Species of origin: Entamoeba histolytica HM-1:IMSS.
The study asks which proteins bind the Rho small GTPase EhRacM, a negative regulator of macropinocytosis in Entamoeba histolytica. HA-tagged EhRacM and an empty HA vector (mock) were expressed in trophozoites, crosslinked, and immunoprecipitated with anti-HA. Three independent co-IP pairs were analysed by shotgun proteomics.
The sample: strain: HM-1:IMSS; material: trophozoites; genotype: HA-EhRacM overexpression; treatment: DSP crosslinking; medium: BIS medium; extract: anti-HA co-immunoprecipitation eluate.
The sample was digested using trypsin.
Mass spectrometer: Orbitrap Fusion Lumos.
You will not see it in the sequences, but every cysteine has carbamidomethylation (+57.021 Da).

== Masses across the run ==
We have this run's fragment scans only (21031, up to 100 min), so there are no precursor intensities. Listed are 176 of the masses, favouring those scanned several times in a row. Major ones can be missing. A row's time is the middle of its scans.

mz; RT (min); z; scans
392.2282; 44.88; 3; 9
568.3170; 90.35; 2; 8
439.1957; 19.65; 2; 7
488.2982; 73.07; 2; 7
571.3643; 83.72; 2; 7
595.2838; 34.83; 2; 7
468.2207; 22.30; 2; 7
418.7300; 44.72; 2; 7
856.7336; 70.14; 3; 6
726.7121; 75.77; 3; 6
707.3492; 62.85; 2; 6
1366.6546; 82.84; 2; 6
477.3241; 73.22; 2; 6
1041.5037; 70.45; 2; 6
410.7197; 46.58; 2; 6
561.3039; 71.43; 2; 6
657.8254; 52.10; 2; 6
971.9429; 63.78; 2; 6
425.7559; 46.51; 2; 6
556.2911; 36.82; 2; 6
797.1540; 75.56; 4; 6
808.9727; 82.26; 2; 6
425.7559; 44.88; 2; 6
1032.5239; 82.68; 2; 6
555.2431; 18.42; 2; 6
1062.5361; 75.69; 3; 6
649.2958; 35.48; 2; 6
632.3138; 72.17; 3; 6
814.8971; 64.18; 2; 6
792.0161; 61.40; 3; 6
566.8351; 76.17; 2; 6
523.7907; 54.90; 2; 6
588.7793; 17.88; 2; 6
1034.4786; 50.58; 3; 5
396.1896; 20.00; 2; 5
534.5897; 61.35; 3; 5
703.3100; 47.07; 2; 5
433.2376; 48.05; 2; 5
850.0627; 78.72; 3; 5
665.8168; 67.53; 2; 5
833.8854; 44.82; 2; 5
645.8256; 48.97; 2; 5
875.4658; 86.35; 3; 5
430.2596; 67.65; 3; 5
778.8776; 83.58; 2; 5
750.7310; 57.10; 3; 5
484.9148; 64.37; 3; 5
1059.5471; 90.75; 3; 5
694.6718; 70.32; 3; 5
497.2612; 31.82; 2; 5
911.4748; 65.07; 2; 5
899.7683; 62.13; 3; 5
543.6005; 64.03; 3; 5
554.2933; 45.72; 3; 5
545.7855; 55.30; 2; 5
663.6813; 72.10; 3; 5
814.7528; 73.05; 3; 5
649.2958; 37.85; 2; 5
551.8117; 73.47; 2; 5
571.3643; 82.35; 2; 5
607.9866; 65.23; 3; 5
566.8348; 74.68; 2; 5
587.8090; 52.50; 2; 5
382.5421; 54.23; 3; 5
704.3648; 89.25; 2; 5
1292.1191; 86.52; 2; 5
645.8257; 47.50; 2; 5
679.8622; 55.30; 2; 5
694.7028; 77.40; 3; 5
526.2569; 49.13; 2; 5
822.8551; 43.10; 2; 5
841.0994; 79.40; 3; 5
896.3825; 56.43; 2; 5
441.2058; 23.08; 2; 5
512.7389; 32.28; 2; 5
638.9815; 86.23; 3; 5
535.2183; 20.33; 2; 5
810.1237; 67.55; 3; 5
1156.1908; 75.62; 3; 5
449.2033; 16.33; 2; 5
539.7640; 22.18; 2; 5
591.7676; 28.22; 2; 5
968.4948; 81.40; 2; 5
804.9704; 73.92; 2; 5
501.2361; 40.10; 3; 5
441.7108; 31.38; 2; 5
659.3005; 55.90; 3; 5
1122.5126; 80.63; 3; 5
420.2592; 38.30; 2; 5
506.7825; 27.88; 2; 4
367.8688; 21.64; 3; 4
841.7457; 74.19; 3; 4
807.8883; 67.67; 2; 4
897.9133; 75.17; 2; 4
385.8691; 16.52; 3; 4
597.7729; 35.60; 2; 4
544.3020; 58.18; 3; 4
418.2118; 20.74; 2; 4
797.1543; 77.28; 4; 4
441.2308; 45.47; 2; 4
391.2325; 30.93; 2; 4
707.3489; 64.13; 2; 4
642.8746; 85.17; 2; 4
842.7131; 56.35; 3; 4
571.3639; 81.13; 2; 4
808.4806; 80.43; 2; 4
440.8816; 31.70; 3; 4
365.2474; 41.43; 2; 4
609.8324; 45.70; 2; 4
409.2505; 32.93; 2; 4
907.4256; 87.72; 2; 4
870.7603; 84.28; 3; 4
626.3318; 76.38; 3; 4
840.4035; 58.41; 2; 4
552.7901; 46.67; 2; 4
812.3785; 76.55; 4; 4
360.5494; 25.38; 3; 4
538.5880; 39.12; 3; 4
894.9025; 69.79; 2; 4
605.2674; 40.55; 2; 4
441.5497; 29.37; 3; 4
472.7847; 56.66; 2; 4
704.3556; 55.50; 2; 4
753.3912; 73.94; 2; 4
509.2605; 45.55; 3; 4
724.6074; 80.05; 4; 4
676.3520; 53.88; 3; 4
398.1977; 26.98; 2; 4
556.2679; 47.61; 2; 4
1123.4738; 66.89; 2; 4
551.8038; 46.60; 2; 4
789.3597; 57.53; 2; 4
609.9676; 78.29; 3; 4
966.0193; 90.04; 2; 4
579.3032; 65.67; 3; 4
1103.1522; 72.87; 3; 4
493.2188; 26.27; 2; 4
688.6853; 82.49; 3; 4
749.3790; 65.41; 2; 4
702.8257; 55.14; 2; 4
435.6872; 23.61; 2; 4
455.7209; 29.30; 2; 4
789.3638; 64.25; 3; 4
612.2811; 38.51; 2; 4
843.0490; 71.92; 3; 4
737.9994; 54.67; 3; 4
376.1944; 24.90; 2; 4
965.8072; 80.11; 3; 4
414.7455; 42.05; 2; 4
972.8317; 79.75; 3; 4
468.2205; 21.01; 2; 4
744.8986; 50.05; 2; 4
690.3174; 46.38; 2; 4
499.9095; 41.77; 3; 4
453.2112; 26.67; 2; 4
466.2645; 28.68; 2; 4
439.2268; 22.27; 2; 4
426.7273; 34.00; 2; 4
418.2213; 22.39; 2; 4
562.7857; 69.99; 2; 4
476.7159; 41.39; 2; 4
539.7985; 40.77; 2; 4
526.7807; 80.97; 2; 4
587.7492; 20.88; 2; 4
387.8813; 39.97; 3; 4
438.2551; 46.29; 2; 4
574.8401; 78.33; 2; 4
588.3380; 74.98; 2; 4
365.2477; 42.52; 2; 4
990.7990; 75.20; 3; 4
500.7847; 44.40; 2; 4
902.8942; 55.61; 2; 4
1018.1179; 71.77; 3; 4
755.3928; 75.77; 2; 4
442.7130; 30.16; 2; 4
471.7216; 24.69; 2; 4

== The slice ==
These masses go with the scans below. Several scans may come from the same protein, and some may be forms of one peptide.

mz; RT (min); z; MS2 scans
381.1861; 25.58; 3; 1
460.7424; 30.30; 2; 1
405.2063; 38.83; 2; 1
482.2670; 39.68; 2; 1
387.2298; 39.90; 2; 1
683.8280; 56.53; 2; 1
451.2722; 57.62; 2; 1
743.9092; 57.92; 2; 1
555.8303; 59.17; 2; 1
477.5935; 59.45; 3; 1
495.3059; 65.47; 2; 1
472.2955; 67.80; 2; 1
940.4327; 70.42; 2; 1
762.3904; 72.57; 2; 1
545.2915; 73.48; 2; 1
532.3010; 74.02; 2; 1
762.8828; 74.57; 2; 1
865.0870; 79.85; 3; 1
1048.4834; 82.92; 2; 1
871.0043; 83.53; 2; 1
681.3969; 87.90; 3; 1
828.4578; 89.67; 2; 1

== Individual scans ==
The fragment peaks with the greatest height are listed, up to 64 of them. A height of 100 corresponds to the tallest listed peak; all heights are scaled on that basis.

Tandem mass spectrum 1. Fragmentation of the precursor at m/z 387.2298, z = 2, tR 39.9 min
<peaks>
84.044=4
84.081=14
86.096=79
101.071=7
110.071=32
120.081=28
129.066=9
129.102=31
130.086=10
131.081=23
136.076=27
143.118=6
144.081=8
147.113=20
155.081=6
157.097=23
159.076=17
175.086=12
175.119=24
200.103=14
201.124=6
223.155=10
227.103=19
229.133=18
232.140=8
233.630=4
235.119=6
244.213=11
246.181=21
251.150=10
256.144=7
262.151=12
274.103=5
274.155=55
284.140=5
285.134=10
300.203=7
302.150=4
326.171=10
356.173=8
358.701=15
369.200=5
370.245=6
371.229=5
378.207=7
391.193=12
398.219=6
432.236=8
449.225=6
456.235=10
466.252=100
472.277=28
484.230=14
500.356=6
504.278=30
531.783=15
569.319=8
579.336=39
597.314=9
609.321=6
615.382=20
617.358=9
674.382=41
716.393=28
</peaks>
Suggested sequence: VGILESR
ID confidence: confident
Ions assigned: {"86.096": "Imm-L/I", "674.382": "y6", "129.102": "a2", "504.278": "y4", "175.119": "y1", "157.097": "b2", "391.193": "y3", "262.151": "y2", "617.358": "y5", "84.044": "Imm-E-H2O"}
Likely co-fragmented peptide: VGAAFHLPHGR (3+, m/z 387.88): y2 232.140, y3 369.200, y4 466.252, y5 579.336, y6 716.393

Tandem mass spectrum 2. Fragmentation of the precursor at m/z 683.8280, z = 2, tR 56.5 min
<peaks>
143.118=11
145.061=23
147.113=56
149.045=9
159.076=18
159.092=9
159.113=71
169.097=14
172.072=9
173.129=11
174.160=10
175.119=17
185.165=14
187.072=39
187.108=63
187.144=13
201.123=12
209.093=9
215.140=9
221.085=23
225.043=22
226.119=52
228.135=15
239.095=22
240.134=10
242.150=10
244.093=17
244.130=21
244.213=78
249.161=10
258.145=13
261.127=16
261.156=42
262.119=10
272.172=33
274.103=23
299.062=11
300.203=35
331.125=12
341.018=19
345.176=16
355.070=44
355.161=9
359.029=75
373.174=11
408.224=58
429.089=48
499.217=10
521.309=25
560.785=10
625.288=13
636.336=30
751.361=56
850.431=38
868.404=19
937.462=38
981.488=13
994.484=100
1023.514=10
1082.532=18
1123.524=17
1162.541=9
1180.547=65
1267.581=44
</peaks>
Suggested sequence: VSGEGSVDDIFNK
ID confidence: confident
Ions assigned: {"994.484": "y9", "159.113": "a2", "1180.547": "y11", "187.108": "b2", "408.224": "y3", "751.361": "y6", "147.113": "y1", "226.119": "b3-H2O", "1267.581": "y12", "261.156": "y2", "187.072": "int GE", "937.462": "y8", "850.431": "y7", "636.336": "y5", "521.309": "y4", "145.061": "int SG", "274.103": "int SGE", "244.130": "b3", "159.076": "int GE-CO", "1123.524": "y10", "244.093": "int GEG", "345.176": "a4", "169.097": "b2-H2O", "625.288": "y12-H2O²⁺", "331.125": "int SGEG", "373.174": "b4", "499.217": "b6-H2O", "262.119": "int FN", "1162.541": "y11-H2O", "355.161": "b4-H2O"}

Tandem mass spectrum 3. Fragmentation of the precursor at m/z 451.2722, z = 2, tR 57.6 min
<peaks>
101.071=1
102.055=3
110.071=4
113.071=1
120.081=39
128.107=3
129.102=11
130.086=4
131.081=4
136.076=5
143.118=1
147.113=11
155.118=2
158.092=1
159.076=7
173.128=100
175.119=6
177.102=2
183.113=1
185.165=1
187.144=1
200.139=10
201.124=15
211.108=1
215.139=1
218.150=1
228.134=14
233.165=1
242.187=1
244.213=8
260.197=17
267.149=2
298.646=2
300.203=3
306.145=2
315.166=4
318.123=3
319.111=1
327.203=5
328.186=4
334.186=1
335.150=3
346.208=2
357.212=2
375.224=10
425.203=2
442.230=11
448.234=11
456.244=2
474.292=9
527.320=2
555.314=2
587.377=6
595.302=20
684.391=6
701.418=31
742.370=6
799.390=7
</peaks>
Suggested sequence: SINLVDIK
ID confidence: confident
Ions assigned: {"173.128": "a2", "701.418": "y6", "260.197": "y2", "201.124": "b2", "228.134": "int IN", "147.113": "y1", "442.230": "int NLVD", "129.102": "y1-H2O", "375.224": "y3", "200.139": "int IN-CO", "474.292": "y4", "587.377": "y5", "684.391": "y6-NH3", "327.203": "int NLV", "315.166": "b3", "130.086": "y1-NH3", "328.186": "int LVD", "357.212": "y3-H2O", "527.320": "b5", "242.187": "y2-H2O", "183.113": "b2-H2O"}

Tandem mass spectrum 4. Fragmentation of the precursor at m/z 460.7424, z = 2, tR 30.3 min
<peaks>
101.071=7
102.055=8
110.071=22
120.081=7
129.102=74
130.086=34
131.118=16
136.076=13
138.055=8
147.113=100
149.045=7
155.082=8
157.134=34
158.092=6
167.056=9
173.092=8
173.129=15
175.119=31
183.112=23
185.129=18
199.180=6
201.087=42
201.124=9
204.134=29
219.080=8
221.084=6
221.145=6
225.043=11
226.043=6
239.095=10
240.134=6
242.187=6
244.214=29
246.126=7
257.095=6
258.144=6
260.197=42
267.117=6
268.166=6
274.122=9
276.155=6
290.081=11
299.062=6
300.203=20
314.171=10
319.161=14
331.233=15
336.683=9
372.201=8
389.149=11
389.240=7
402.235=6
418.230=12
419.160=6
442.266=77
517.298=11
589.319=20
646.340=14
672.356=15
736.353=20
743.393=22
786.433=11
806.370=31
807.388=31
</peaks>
Suggested sequence: LAM[Oxidation]AEIEK
ID confidence: confident
Ions assigned: {"147.113": "y1", "129.102": "y1-H2O", "157.134": "a2", "130.086": "y1-NH3", "807.388": "y7", "743.393": "y7-CH4SO", "589.319": "y5", "736.353": "y6", "185.129": "b2", "672.356": "y6-CH4SO", "314.171": "int AEI", "102.055": "Imm-E", "389.240": "y3", "268.166": "b3-CH4SO", "258.144": "y2-H2O", "419.160": "int AM[Oxidation]AE", "276.155": "y2"}

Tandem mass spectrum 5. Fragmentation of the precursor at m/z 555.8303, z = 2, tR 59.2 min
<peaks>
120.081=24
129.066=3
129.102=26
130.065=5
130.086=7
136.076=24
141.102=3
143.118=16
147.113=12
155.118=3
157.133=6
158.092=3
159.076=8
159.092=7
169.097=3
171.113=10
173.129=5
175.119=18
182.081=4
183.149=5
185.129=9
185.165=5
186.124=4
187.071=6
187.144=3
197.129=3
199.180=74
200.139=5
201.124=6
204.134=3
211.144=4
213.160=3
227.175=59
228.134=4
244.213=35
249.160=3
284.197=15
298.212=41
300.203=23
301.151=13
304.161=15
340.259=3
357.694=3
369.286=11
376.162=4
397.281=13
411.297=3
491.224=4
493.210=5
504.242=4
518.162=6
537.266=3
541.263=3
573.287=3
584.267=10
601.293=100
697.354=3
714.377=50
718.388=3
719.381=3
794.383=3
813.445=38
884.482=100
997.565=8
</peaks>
Suggested sequence: LLAVLPAEER
ID confidence: confident
Ions assigned: {"884.482": "y8", "601.293": "y5", "199.180": "a2", "227.175": "b2", "714.377": "y6", "298.212": "b3", "813.445": "y7", "175.119": "y1", "143.118": "int AV-CO", "284.197": "int LAV", "304.161": "y2", "397.281": "b4", "301.151": "y5²⁺", "369.286": "a4", "584.267": "y5-NH3", "171.113": "int AV", "185.129": "int LA", "997.565": "y9", "157.133": "int LA-CO", "183.149": "int LP-CO", "185.165": "int VL-CO", "211.144": "int LP", "504.242": "y4", "357.694": "y6²⁺", "213.160": "int VL", "141.102": "int PA-CO", "158.092": "y1-NH3", "697.354": "y6-NH3", "169.097": "int PA"}

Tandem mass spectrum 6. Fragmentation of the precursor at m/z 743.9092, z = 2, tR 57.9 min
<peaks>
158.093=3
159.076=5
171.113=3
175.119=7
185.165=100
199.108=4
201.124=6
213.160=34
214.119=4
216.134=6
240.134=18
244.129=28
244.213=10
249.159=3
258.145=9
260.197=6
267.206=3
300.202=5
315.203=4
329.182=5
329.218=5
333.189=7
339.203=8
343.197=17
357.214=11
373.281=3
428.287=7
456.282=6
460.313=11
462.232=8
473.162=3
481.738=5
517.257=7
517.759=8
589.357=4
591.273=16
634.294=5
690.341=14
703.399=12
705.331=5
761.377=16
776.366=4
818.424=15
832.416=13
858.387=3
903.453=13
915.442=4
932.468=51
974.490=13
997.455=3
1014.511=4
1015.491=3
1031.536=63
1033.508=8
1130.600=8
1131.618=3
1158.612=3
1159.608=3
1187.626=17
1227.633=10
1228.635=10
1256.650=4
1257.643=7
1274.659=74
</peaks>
Suggested sequence: VISGVVNDNESLLK
ID confidence: confident
Ions assigned: {"185.165": "a2", "1274.659": "y12", "1031.536": "y9", "932.468": "y8", "213.160": "b2", "244.129": "int SGV", "240.134": "int ISG-H2O", "1187.626": "y11", "343.197": "int SGVV", "818.424": "y7", "703.399": "y6", "460.313": "y4", "357.214": "b4", "258.145": "int ISG", "339.203": "b4-H2O", "1130.600": "y10", "428.287": "a5", "1257.643": "y12-NH3", "456.282": "b5", "201.124": "int IS", "260.197": "y2", "329.218": "a4", "1256.650": "y12-H2O", "915.442": "y8-NH3", "589.357": "y5", "214.119": "int VN", "1014.511": "y9-NH3", "473.162": "int NDNE", "373.281": "y3"}

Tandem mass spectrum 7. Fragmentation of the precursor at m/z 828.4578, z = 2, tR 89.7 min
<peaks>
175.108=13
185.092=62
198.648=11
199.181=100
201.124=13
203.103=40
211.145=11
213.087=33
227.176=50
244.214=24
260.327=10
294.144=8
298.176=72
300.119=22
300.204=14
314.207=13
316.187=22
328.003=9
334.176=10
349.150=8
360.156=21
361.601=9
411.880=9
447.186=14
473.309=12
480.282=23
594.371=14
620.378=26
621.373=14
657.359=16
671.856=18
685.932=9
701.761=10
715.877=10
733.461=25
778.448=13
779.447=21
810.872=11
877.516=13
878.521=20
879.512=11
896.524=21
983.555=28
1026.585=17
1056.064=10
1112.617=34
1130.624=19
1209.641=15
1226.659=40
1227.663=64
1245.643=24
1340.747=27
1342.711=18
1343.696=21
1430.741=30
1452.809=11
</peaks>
Suggested sequence: LISPDFSYIFNVIK
ID confidence: confident
Ions assigned: {"199.181": "a2", "298.176": "int ISP", "227.176": "b2", "1112.617": "y9-H2O", "983.555": "y8", "620.378": "y5", "733.461": "y6", "1245.643": "y10", "300.119": "int SPD", "360.156": "int PDF", "896.524": "y7", "1130.624": "y9", "671.856": "y11²⁺", "1342.711": "y11", "447.186": "int SPDF", "314.207": "b3", "473.309": "y4"}
Likely co-fragmented peptide: TTLLNSFVNALYGIK (2+, m/z 827.47): b2 203.103, b3 316.187, y4 480.282, y7 778.448, y8 877.516

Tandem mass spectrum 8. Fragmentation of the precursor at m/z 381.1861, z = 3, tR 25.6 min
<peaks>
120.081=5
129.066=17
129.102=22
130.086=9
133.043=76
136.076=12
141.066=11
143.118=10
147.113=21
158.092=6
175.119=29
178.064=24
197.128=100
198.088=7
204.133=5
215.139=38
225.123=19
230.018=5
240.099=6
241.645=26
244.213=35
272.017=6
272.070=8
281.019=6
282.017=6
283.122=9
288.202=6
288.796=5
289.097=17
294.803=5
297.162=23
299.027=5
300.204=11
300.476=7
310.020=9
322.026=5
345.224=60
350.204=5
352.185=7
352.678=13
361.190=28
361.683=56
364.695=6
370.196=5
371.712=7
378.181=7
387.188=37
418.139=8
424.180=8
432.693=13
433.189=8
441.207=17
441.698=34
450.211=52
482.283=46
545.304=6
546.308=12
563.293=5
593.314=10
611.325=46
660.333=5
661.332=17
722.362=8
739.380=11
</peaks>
Suggested sequence: ELCQEHGIR
ID confidence: confident
Ions assigned: {"133.043": "Imm-C(cam)", "345.224": "y3", "361.683": "y6-NH3²⁺", "450.211": "y7²⁺", "611.325": "y5", "482.283": "y4", "215.139": "a2", "441.698": "y7-NH3²⁺", "175.119": "y1", "361.190": "y6-H2O²⁺", "241.645": "y4²⁺", "297.162": "y5-H2O²⁺", "225.123": "b2-H2O", "289.097": "int CQ", "441.207": "y7-H2O²⁺", "739.380": "y6", "593.314": "y5-H2O", "418.139": "int CQE", "722.362": "y6-NH3", "300.476": "y7³⁺", "288.202": "y2", "158.092": "y1-NH3", "370.196": "y6²⁺"}

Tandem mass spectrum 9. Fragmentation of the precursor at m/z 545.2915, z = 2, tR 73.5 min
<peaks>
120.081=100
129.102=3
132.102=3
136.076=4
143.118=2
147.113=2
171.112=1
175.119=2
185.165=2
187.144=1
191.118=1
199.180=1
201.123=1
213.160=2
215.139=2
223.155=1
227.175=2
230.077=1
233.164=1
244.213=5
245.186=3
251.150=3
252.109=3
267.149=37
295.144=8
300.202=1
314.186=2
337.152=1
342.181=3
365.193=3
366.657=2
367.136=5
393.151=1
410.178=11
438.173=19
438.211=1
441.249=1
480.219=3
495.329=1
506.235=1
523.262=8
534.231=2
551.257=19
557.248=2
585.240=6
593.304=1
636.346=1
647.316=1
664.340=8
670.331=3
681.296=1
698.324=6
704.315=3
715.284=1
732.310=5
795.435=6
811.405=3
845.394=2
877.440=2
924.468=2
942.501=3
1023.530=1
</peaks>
Suggested sequence: FFADNHILL
ID confidence: confident
Ions assigned: {"120.081": "Imm-F", "267.149": "a2", "438.173": "int ADNH", "295.144": "b2", "795.435": "y7", "732.310": "b6", "367.136": "int DNH", "252.109": "int NH", "245.186": "y2", "480.219": "int DNHI", "704.315": "a6", "365.193": "int NHI", "132.102": "y1", "942.501": "y8", "251.150": "int HI", "366.657": "b6²⁺", "845.394": "b7", "227.175": "y2-H2O", "495.329": "y4", "715.284": "b6-NH3", "223.155": "int HI-CO", "230.077": "int DN"}

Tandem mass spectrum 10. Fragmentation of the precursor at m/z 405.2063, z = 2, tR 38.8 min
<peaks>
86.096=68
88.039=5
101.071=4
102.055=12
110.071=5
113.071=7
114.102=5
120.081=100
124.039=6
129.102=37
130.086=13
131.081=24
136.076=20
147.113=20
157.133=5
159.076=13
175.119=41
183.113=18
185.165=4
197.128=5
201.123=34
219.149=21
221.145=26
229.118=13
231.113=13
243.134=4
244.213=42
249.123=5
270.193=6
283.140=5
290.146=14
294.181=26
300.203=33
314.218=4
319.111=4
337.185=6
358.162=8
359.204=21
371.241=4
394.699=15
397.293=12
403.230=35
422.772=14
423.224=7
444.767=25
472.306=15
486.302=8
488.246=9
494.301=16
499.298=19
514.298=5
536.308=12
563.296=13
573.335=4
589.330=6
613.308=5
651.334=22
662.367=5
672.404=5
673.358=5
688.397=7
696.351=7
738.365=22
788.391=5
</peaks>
Suggested sequence: ASDLEFK
ID confidence: confident
Ions assigned: {"120.081": "Imm-F", "86.096": "Imm-L/I", "129.102": "y1-H2O", "294.181": "y2", "131.081": "a2", "738.365": "y6", "651.334": "y5", "147.113": "y1", "130.086": "y1-NH3", "159.076": "b2", "536.308": "y4", "102.055": "Imm-E", "358.162": "int DLE", "423.224": "y3", "88.039": "Imm-D"}

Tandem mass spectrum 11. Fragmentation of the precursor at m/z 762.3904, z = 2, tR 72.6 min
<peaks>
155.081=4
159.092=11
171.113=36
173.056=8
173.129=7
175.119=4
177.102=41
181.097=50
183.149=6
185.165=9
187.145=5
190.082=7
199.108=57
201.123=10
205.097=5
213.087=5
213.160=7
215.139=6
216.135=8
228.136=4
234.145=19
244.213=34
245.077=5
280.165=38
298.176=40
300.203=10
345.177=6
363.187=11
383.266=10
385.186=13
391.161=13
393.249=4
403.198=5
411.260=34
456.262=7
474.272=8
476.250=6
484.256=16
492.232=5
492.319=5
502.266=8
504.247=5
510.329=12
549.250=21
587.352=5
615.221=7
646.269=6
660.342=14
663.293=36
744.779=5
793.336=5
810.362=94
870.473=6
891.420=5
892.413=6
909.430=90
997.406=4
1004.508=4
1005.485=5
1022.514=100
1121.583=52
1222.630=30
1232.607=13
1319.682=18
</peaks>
Suggested sequence: GFPTVLVFNGEESK
ID confidence: confident
Ions assigned: {"1022.514": "y9", "810.362": "y7", "909.430": "y8", "199.108": "int PT", "1121.583": "y10", "181.097": "int PT-H2O", "177.102": "a2", "298.176": "int PTV", "280.165": "int PTV-H2O", "663.293": "y6", "171.113": "int PT-CO", "411.260": "int PTVL", "1222.630": "y11", "549.250": "y5", "234.145": "y2", "1319.682": "y12", "484.256": "b5-H2O", "660.342": "y12²⁺", "385.186": "b4-H2O", "510.329": "int PTVLV", "363.187": "y3", "201.123": "int TV", "185.165": "int VL-CO", "474.272": "a5", "502.266": "b5", "216.135": "y2-H2O", "173.129": "int TV-CO", "213.160": "int VL", "345.177": "y3-H2O", "646.269": "y6-NH3", "891.420": "y8-H2O", "1005.485": "y9-NH3", "793.336": "y7-NH3", "403.198": "b4", "492.232": "y4", "205.097": "b2", "1004.508": "y9-H2O"}

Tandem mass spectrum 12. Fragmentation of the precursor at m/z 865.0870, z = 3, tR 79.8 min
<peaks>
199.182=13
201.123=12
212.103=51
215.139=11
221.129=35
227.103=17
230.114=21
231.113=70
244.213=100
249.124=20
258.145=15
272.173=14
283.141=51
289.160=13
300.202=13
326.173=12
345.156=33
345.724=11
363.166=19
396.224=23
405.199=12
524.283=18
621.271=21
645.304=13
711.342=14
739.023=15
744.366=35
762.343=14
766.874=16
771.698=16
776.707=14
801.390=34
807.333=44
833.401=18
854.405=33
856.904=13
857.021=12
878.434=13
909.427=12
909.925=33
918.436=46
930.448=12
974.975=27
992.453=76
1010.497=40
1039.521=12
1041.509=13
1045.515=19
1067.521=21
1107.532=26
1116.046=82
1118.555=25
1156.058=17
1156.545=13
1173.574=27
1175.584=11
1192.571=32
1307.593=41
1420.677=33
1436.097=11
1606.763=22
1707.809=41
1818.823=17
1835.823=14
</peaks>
Suggested sequence: FTNPNALQTWLDSIGKGESEEEK
ID confidence: confident
Ions assigned: {"1116.046": "y20²⁺", "992.453": "y9", "231.113": "b2-H2O", "283.141": "int PNA", "212.103": "int NP", "918.436": "y16²⁺", "807.333": "y7", "1307.593": "y12", "1707.809": "y15", "1010.497": "y18²⁺", "744.366": "y20³⁺", "221.129": "a2", "1420.677": "y13", "345.156": "b3-H2O", "854.405": "y15²⁺", "909.925": "y16-NH3²⁺", "1192.571": "y11", "1173.574": "b10", "974.975": "y17²⁺", "1107.532": "y20-NH3²⁺", "396.224": "int PNAL", "1606.763": "y14", "1067.521": "y19²⁺", "621.271": "y5", "230.114": "int QT", "249.124": "b2", "363.166": "b3", "524.283": "int PNALQ", "1818.823": "y16-NH3", "258.145": "y2-H2O", "1156.545": "b10-NH3", "645.304": "b6", "909.427": "y16-H2O²⁺", "201.123": "int SI", "405.199": "y3"}

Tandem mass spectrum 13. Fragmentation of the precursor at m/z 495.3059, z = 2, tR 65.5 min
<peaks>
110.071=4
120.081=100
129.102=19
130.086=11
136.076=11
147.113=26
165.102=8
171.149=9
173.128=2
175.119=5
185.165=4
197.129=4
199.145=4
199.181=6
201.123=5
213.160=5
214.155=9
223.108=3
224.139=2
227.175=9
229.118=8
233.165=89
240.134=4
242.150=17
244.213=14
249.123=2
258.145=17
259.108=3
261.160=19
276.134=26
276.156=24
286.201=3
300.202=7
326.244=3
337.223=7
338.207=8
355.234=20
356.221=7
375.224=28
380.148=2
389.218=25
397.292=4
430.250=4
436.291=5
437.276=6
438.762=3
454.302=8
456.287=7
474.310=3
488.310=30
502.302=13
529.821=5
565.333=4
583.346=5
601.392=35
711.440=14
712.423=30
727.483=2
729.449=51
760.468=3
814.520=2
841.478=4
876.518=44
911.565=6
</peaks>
Suggested sequence: IFQILVEK
ID confidence: confident
Ions assigned: {"120.081": "Imm-F", "233.165": "a2", "729.449": "y6", "876.518": "y7", "601.392": "y5", "712.423": "y6-NH3", "488.310": "y4", "375.224": "y3", "147.113": "y1", "276.134": "int FQ", "389.218": "b3", "276.156": "y2", "355.234": "int QIL", "129.102": "y1-H2O", "261.160": "b2", "258.145": "y2-H2O", "242.150": "int QI", "711.440": "y6-H2O", "502.302": "b4", "130.086": "y1-NH3", "227.175": "int IL", "214.155": "int QI-CO", "229.118": "int VE", "454.302": "int QILV", "356.221": "y6-H2O²⁺", "199.181": "int IL-CO", "201.123": "int VE-CO", "213.160": "int LV", "430.250": "y7-NH3²⁺", "185.165": "int LV-CO", "326.244": "int ILV", "474.310": "a4", "438.762": "y7²⁺"}

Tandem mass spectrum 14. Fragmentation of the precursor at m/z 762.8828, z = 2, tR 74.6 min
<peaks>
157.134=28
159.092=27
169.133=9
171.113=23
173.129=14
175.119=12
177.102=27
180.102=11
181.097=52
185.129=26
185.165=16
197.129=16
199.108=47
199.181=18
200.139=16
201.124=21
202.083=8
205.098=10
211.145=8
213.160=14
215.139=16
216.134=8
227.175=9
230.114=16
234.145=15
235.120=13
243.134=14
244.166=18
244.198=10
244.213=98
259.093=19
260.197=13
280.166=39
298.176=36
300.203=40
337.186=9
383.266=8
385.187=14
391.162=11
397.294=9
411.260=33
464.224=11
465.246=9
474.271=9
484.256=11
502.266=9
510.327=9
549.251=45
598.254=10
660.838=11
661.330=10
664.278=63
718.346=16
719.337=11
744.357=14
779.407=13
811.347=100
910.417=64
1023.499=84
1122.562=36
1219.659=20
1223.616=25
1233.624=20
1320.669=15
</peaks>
Compared with scan 11, this peptide measures about 0.98 Da heavier. The peaks in common include scan 11's b2, b5, y2 and y5. Moved by the same mass: that scan's y6 to 664.278, y7 to 811.347, y8 to 910.417, y9 to 1023.499, y10 to 1122.562.
Suggested sequence: GFPTVLVFN[Deamidated]GEESK
ID confidence: confident
Ions assigned: {"811.347": "y7", "1023.499": "y9", "910.417": "y8", "664.278": "y6", "549.251": "y5", "280.166": "int PTV-H2O", "1122.562": "y10", "298.176": "int PTV", "411.260": "int PTVL", "177.102": "a2", "1223.616": "y11", "1320.669": "y12", "234.145": "y2", "385.187": "b4-H2O", "484.256": "b5-H2O", "660.838": "y12²⁺", "205.098": "b2", "510.327": "int PTVLV", "502.266": "b5", "474.271": "a5", "216.134": "y2-H2O"}

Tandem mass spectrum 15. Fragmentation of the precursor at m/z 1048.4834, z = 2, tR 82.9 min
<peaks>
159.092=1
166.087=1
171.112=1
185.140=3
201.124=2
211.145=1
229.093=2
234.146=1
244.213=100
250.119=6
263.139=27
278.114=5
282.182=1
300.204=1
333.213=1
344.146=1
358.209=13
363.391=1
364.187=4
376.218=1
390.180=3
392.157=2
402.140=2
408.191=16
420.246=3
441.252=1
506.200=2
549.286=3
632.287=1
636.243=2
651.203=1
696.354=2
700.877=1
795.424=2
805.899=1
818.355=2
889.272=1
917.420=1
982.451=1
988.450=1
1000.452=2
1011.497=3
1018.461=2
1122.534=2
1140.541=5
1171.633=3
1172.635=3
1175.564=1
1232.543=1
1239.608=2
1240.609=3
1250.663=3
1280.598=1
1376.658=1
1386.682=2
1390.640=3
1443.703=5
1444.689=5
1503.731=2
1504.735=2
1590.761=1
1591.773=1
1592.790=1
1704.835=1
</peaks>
Suggested sequence: NYNNFGFVESEVFESVSK
ID confidence: confident
Ions assigned: {"250.119": "a2", "1443.703": "y13", "278.114": "b2", "1140.541": "y10", "1240.609": "y11 iso1", "1011.497": "y9", "549.286": "y5", "420.246": "y4", "1239.608": "y11", "795.424": "y7", "696.354": "y6", "1386.682": "y12", "506.200": "b4", "392.157": "b3", "1122.534": "y10-H2O", "636.243": "b5-NH3", "333.213": "y3", "982.451": "y17-H2O²⁺", "1704.835": "y15", "234.146": "y2", "1591.773": "y14 iso1", "1590.761": "y14"}

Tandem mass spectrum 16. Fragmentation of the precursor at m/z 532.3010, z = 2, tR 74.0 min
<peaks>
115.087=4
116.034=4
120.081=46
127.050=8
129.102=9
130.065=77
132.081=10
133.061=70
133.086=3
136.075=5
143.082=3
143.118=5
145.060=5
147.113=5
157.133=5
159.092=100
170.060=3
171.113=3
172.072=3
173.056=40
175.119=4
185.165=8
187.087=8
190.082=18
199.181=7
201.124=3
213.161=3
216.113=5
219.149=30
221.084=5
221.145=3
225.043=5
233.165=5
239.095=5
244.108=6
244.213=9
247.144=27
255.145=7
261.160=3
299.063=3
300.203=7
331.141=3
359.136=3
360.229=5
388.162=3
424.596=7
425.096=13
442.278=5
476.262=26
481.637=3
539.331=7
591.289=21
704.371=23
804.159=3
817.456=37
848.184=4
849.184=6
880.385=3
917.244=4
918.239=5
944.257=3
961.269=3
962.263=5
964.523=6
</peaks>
Suggested sequence: VFIIDGFPR
ID confidence: likely
Runners-up: VFLIDGFPR - unlikely
The I/L forms fit the peaks equally well.
Ions assigned under the best match: {"120.081": "Imm-F", "817.456": "y7", "219.149": "a2", "247.144": "b2", "476.262": "y4", "704.371": "y6", "591.289": "y5", "255.145": "y2-NH3", "964.523": "y8", "360.229": "b3", "175.119": "y1"}

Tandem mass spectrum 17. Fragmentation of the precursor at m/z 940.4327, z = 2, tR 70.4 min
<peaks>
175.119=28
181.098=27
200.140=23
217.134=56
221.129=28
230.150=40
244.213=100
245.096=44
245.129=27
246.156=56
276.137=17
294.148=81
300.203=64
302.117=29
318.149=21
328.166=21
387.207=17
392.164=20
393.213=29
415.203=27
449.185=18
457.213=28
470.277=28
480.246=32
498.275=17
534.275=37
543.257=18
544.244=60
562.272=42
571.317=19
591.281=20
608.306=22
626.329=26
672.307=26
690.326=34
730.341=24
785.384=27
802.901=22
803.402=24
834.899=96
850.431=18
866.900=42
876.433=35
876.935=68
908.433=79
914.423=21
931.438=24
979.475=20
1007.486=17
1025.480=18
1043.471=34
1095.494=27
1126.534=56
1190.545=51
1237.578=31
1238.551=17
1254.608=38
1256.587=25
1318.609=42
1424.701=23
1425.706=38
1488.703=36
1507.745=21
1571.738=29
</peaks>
Suggested sequence: FPM[Oxidation]GLQFEELQSYM[Oxidation]K
ID confidence: confident
Ions assigned: {"834.899": "y14-CH4SO²⁺", "294.148": "y2", "908.433": "precursor-CH4SO²⁺", "544.244": "y4", "217.134": "a2", "1190.545": "y9", "562.272": "b5", "866.900": "y14²⁺", "1318.609": "y10", "230.150": "y2-CH4SO", "1254.608": "y10-CH4SO", "1425.706": "y12-CH4SO iso1", "534.275": "a5", "1488.703": "y12", "1043.471": "y8", "690.326": "b6", "480.246": "y4-CH4SO", "1571.738": "y13-CH4SO", "393.213": "y3-CH4SO", "302.117": "int PM[Oxidation]G", "457.213": "y3", "245.129": "b2", "785.384": "y6", "415.203": "int PM[Oxidation]GL", "1095.494": "b9", "672.307": "y5", "626.329": "b6-CH4SO", "931.438": "precursor-H2O²⁺", "1424.701": "y12-CH4SO", "608.306": "y5-CH4SO", "328.166": "b3-CH4SO", "318.149": "int M[Oxidation]GL", "914.423": "y7", "979.475": "y8-CH4SO", "392.164": "b3", "449.185": "b4", "543.257": "int PM[Oxidation]GLQ", "850.431": "y7-CH4SO", "276.137": "y2-H2O", "498.275": "b5-CH4SO"}

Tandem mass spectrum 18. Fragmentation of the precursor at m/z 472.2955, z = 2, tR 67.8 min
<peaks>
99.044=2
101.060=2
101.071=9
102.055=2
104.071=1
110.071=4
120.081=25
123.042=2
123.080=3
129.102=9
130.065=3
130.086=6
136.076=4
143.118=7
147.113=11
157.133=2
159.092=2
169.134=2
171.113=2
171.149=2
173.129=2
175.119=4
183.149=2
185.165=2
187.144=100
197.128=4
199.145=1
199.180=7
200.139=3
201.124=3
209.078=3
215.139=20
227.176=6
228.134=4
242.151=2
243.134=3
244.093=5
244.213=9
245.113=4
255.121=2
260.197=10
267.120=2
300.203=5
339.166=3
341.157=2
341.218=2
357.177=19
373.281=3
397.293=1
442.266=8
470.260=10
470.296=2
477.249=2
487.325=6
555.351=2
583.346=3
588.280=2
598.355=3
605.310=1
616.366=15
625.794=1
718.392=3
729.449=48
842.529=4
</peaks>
Suggested sequence: TLIENILK
ID confidence: confident
Ions assigned: {"187.144": "a2", "729.449": "y6", "215.139": "b2", "357.177": "int IEN", "616.366": "y5", "147.113": "y1", "470.260": "int LIEN", "260.197": "y2", "129.102": "y1-H2O", "199.180": "int LI-CO", "487.325": "y4", "130.086": "y1-NH3", "227.176": "int LI", "244.093": "int EN", "228.134": "int NI", "197.128": "b2-H2O", "842.529": "y7", "200.139": "int NI-CO", "373.281": "y3", "339.166": "int IEN-H2O", "243.134": "int IE", "598.355": "y5-H2O", "102.055": "Imm-E", "470.296": "y4-NH3", "341.218": "int NIL"}

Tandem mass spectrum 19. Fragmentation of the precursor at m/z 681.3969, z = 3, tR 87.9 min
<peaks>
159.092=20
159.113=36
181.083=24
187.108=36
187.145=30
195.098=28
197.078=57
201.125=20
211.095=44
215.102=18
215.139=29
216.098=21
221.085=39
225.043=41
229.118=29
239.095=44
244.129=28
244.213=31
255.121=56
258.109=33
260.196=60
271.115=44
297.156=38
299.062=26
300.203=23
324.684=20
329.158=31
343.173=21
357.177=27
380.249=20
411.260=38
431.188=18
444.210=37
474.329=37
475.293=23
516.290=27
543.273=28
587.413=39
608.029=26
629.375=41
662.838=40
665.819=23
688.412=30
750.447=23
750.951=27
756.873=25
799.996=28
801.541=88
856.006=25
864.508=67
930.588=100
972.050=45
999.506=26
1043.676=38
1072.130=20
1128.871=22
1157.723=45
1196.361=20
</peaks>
Suggested sequence: VSQEVVDKNIETLLTILK
ID confidence: confident
Ions assigned: {"930.588": "y8", "801.541": "y7", "864.508": "y15²⁺", "260.196": "y2", "1157.723": "y10", "972.050": "y17²⁺", "662.838": "b12-H2O²⁺", "587.413": "y5", "1043.676": "y9", "297.156": "b3-H2O", "444.210": "b4", "474.329": "y4", "159.113": "a2", "187.108": "b2", "258.109": "int QE", "187.145": "y3²⁺", "229.118": "int EV", "215.139": "int TL", "244.129": "int DK", "543.273": "b5", "799.996": "y14²⁺", "750.951": "y13²⁺ iso1", "357.177": "int QEV", "999.506": "b9", "856.006": "y15-NH3²⁺", "750.447": "y13²⁺", "216.098": "int SQ", "201.125": "int EV-CO", "215.102": "int VD"}

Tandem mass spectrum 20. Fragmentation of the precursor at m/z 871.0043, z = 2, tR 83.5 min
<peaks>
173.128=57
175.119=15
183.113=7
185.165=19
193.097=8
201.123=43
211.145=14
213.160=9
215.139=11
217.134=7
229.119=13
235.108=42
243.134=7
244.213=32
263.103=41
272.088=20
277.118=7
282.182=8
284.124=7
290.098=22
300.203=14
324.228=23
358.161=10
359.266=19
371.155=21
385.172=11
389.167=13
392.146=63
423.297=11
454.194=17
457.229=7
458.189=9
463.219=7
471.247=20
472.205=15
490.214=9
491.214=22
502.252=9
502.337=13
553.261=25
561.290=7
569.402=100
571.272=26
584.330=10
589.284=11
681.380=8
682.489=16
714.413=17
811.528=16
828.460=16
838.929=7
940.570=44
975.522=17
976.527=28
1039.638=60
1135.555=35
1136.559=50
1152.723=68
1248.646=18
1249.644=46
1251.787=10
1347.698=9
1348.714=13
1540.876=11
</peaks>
Suggested sequence: SISDSVIVEEIPIIVK
ID confidence: confident
Ions assigned: {"569.402": "y5", "1152.723": "y10", "1039.638": "y9", "173.128": "a2", "940.570": "y8", "201.123": "b2", "571.272": "b6-H2O", "324.228": "int IPI", "290.098": "int SDS", "272.088": "int SDS-H2O", "471.247": "int IVEE", "359.266": "y3", "682.489": "y6", "811.528": "y7", "472.205": "b5-H2O", "389.167": "int SDSV", "423.297": "int PIIV", "385.172": "b4-H2O", "1540.876": "y14", "589.284": "b6", "358.161": "int VEE", "1251.787": "y11", "490.214": "b5", "561.290": "a6", "183.113": "b2-H2O"}

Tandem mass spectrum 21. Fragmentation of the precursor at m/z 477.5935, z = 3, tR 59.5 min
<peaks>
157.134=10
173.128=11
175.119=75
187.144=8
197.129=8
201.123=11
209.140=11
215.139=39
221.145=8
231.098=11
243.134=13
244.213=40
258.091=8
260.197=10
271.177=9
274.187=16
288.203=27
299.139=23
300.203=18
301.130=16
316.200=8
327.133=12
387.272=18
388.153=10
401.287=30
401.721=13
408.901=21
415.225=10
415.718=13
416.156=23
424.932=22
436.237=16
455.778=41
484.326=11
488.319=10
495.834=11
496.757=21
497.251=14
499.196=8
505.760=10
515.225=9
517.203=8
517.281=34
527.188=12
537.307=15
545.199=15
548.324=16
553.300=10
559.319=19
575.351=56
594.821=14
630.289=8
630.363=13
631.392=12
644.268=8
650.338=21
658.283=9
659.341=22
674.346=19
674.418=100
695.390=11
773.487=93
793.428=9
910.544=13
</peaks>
Suggested sequence: LEDYHVVSSIIR
ID confidence: confident
Ions assigned: {"674.418": "y6", "773.487": "y7", "175.119": "y1", "575.351": "y5", "455.778": "y8²⁺", "215.139": "a2", "401.287": "y3", "288.203": "y2", "416.156": "int DYH", "659.341": "y11²⁺", "650.338": "y11-H2O²⁺", "301.130": "int YH", "545.199": "int EDYH", "537.307": "y9²⁺", "594.821": "y10²⁺", "243.134": "b2", "910.544": "y8", "173.128": "int SI-CO", "201.123": "int SI", "488.319": "y4", "271.177": "y2-NH3", "515.225": "int DYHV", "658.283": "b5", "630.289": "a5"}

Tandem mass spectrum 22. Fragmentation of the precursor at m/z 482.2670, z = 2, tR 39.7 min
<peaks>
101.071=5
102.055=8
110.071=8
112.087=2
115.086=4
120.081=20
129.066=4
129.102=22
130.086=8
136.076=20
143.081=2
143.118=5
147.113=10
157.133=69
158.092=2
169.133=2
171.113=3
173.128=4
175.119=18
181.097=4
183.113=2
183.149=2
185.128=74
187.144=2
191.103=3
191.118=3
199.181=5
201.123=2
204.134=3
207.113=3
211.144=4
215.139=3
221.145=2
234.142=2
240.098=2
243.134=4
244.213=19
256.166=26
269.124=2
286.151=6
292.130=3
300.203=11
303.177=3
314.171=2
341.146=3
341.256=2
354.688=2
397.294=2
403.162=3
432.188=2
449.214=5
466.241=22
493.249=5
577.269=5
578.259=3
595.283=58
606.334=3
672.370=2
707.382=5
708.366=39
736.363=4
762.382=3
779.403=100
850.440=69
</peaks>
Suggested sequence: IAAIEYQR
ID confidence: confident
Ions assigned: {"779.403": "y6", "185.128": "b2", "157.133": "a2", "850.440": "y7", "595.283": "y4", "708.366": "y5", "256.166": "b3", "466.241": "y3", "136.076": "Imm-Y", "175.119": "y1", "102.055": "Imm-E", "286.151": "y2-NH3", "101.071": "Imm-Q", "577.269": "y4-H2O", "449.214": "y3-NH3", "115.086": "int AA-CO", "243.134": "int IE", "303.177": "y2", "292.130": "int YQ", "215.139": "int IE-CO", "578.259": "y4-NH3", "762.382": "y6-NH3", "314.171": "int AIE", "143.081": "int AA", "354.688": "y5²⁺", "112.087": "Imm-R-NH3", "158.092": "y1-NH3"}

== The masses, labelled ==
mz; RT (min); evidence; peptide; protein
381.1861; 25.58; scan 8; ELCQEHGIR; Thioredoxin, putative (C4M5V0)
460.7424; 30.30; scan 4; LAM[Oxidation]AEIEK; Uncharacterized protein (C4M154)
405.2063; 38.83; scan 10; ASDLEFK; PCI domain-containing protein (C4M816)
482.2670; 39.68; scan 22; IAAIEYQR; PCI domain-containing protein (C4M816)
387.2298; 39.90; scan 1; VGILESR; Uncharacterized protein (C4M154)
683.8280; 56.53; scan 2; VSGEGSVDDIFNK; UMP-CMP kinase, putative (A0A8U0WPT6)
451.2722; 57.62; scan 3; SINLVDIK; PCI domain-containing protein (C4M816)
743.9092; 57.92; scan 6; VISGVVNDNESLLK; PCI domain-containing protein (C4M816)
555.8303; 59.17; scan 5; LLAVLPAEER; Uncharacterized protein (C4M154)
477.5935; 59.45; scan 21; LEDYHVVSSIIR; Ras GTPase-activating protein, putative (C4LW12)
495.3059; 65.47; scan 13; IFQILVEK; PCI domain-containing protein (C4M816)
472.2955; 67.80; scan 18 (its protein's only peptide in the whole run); TLIENILK; LIM zinc finger domain containing protein (C4M577) (rests on one peptide)
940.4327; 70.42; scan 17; FPM[Oxidation]GLQFEELQSYM[Oxidation]K; PCI domain-containing protein (C4M816)
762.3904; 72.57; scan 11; GFPTVLVFNGEESK; Thioredoxin, putative (C4M5V0)
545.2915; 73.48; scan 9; FFADNHILL; UMP-CMP kinase, putative (A0A8U0WPT6)
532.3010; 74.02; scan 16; VFIIDGFPR (I or L uncertain); UMP-CMP kinase, putative (A0A8U0WPT6)
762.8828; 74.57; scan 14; GFPTVLVFN[Deamidated]GEESK; Thioredoxin, putative (C4M5V0)
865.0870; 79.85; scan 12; FTNPNALQTWLDSIGKGESEEEK; PCI domain-containing protein (C4M816)
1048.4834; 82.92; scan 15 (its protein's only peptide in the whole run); NYNNFGFVESEVFESVSK; Alpha-1,2-mannosidase, putative (C4LZ28) (rests on one peptide)
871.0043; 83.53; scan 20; SISDSVIVEEIPIIVK; Ras GTPase-activating protein, putative (C4LW12)
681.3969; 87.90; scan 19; VSQEVVDKNIETLLTILK; Ras GTPase-activating protein, putative (C4LW12)
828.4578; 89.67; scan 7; LISPDFSYIFNVIK; Ras GTPase-activating protein, putative (C4LW12)

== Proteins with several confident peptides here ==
- Scans 1, 4 and 5: 3 peptides of Uncharacterized protein (EHI_107130, C4M154). These scans cover residues 28-34, 96-105 and 163-170 of its 347 residues.
- Scans 2, 9 and 16: 3 peptides of UMP-CMP kinase, putative (EHI_143580, A0A8U0WPT6). These scans cover residues 86-94, 174-186 and 194-202 of its 202 residues.
- Scans 3, 6, 10, 12, 13, 17 and 22: 7 peptides of PCI domain-containing protein (EHI_143550, C4M816). These scans cover residues 17-30, 96-110, 164-171, 173-180, 199-205, 253-260 and 396-418 of its 607 residues.
- Scans 7, 19, 20 and 21: 4 peptides of Ras GTPase-activating protein, putative (EHI_126270, C4LW12). These scans cover residues 38-49, 141-158, 170-183 and 288-303 of its 654 residues.
- Scans 8, 11 and 14: 2 peptides of Thioredoxin, putative (EHI_026340, C4M5V0). These scans cover residues 82-104 of its 127 residues.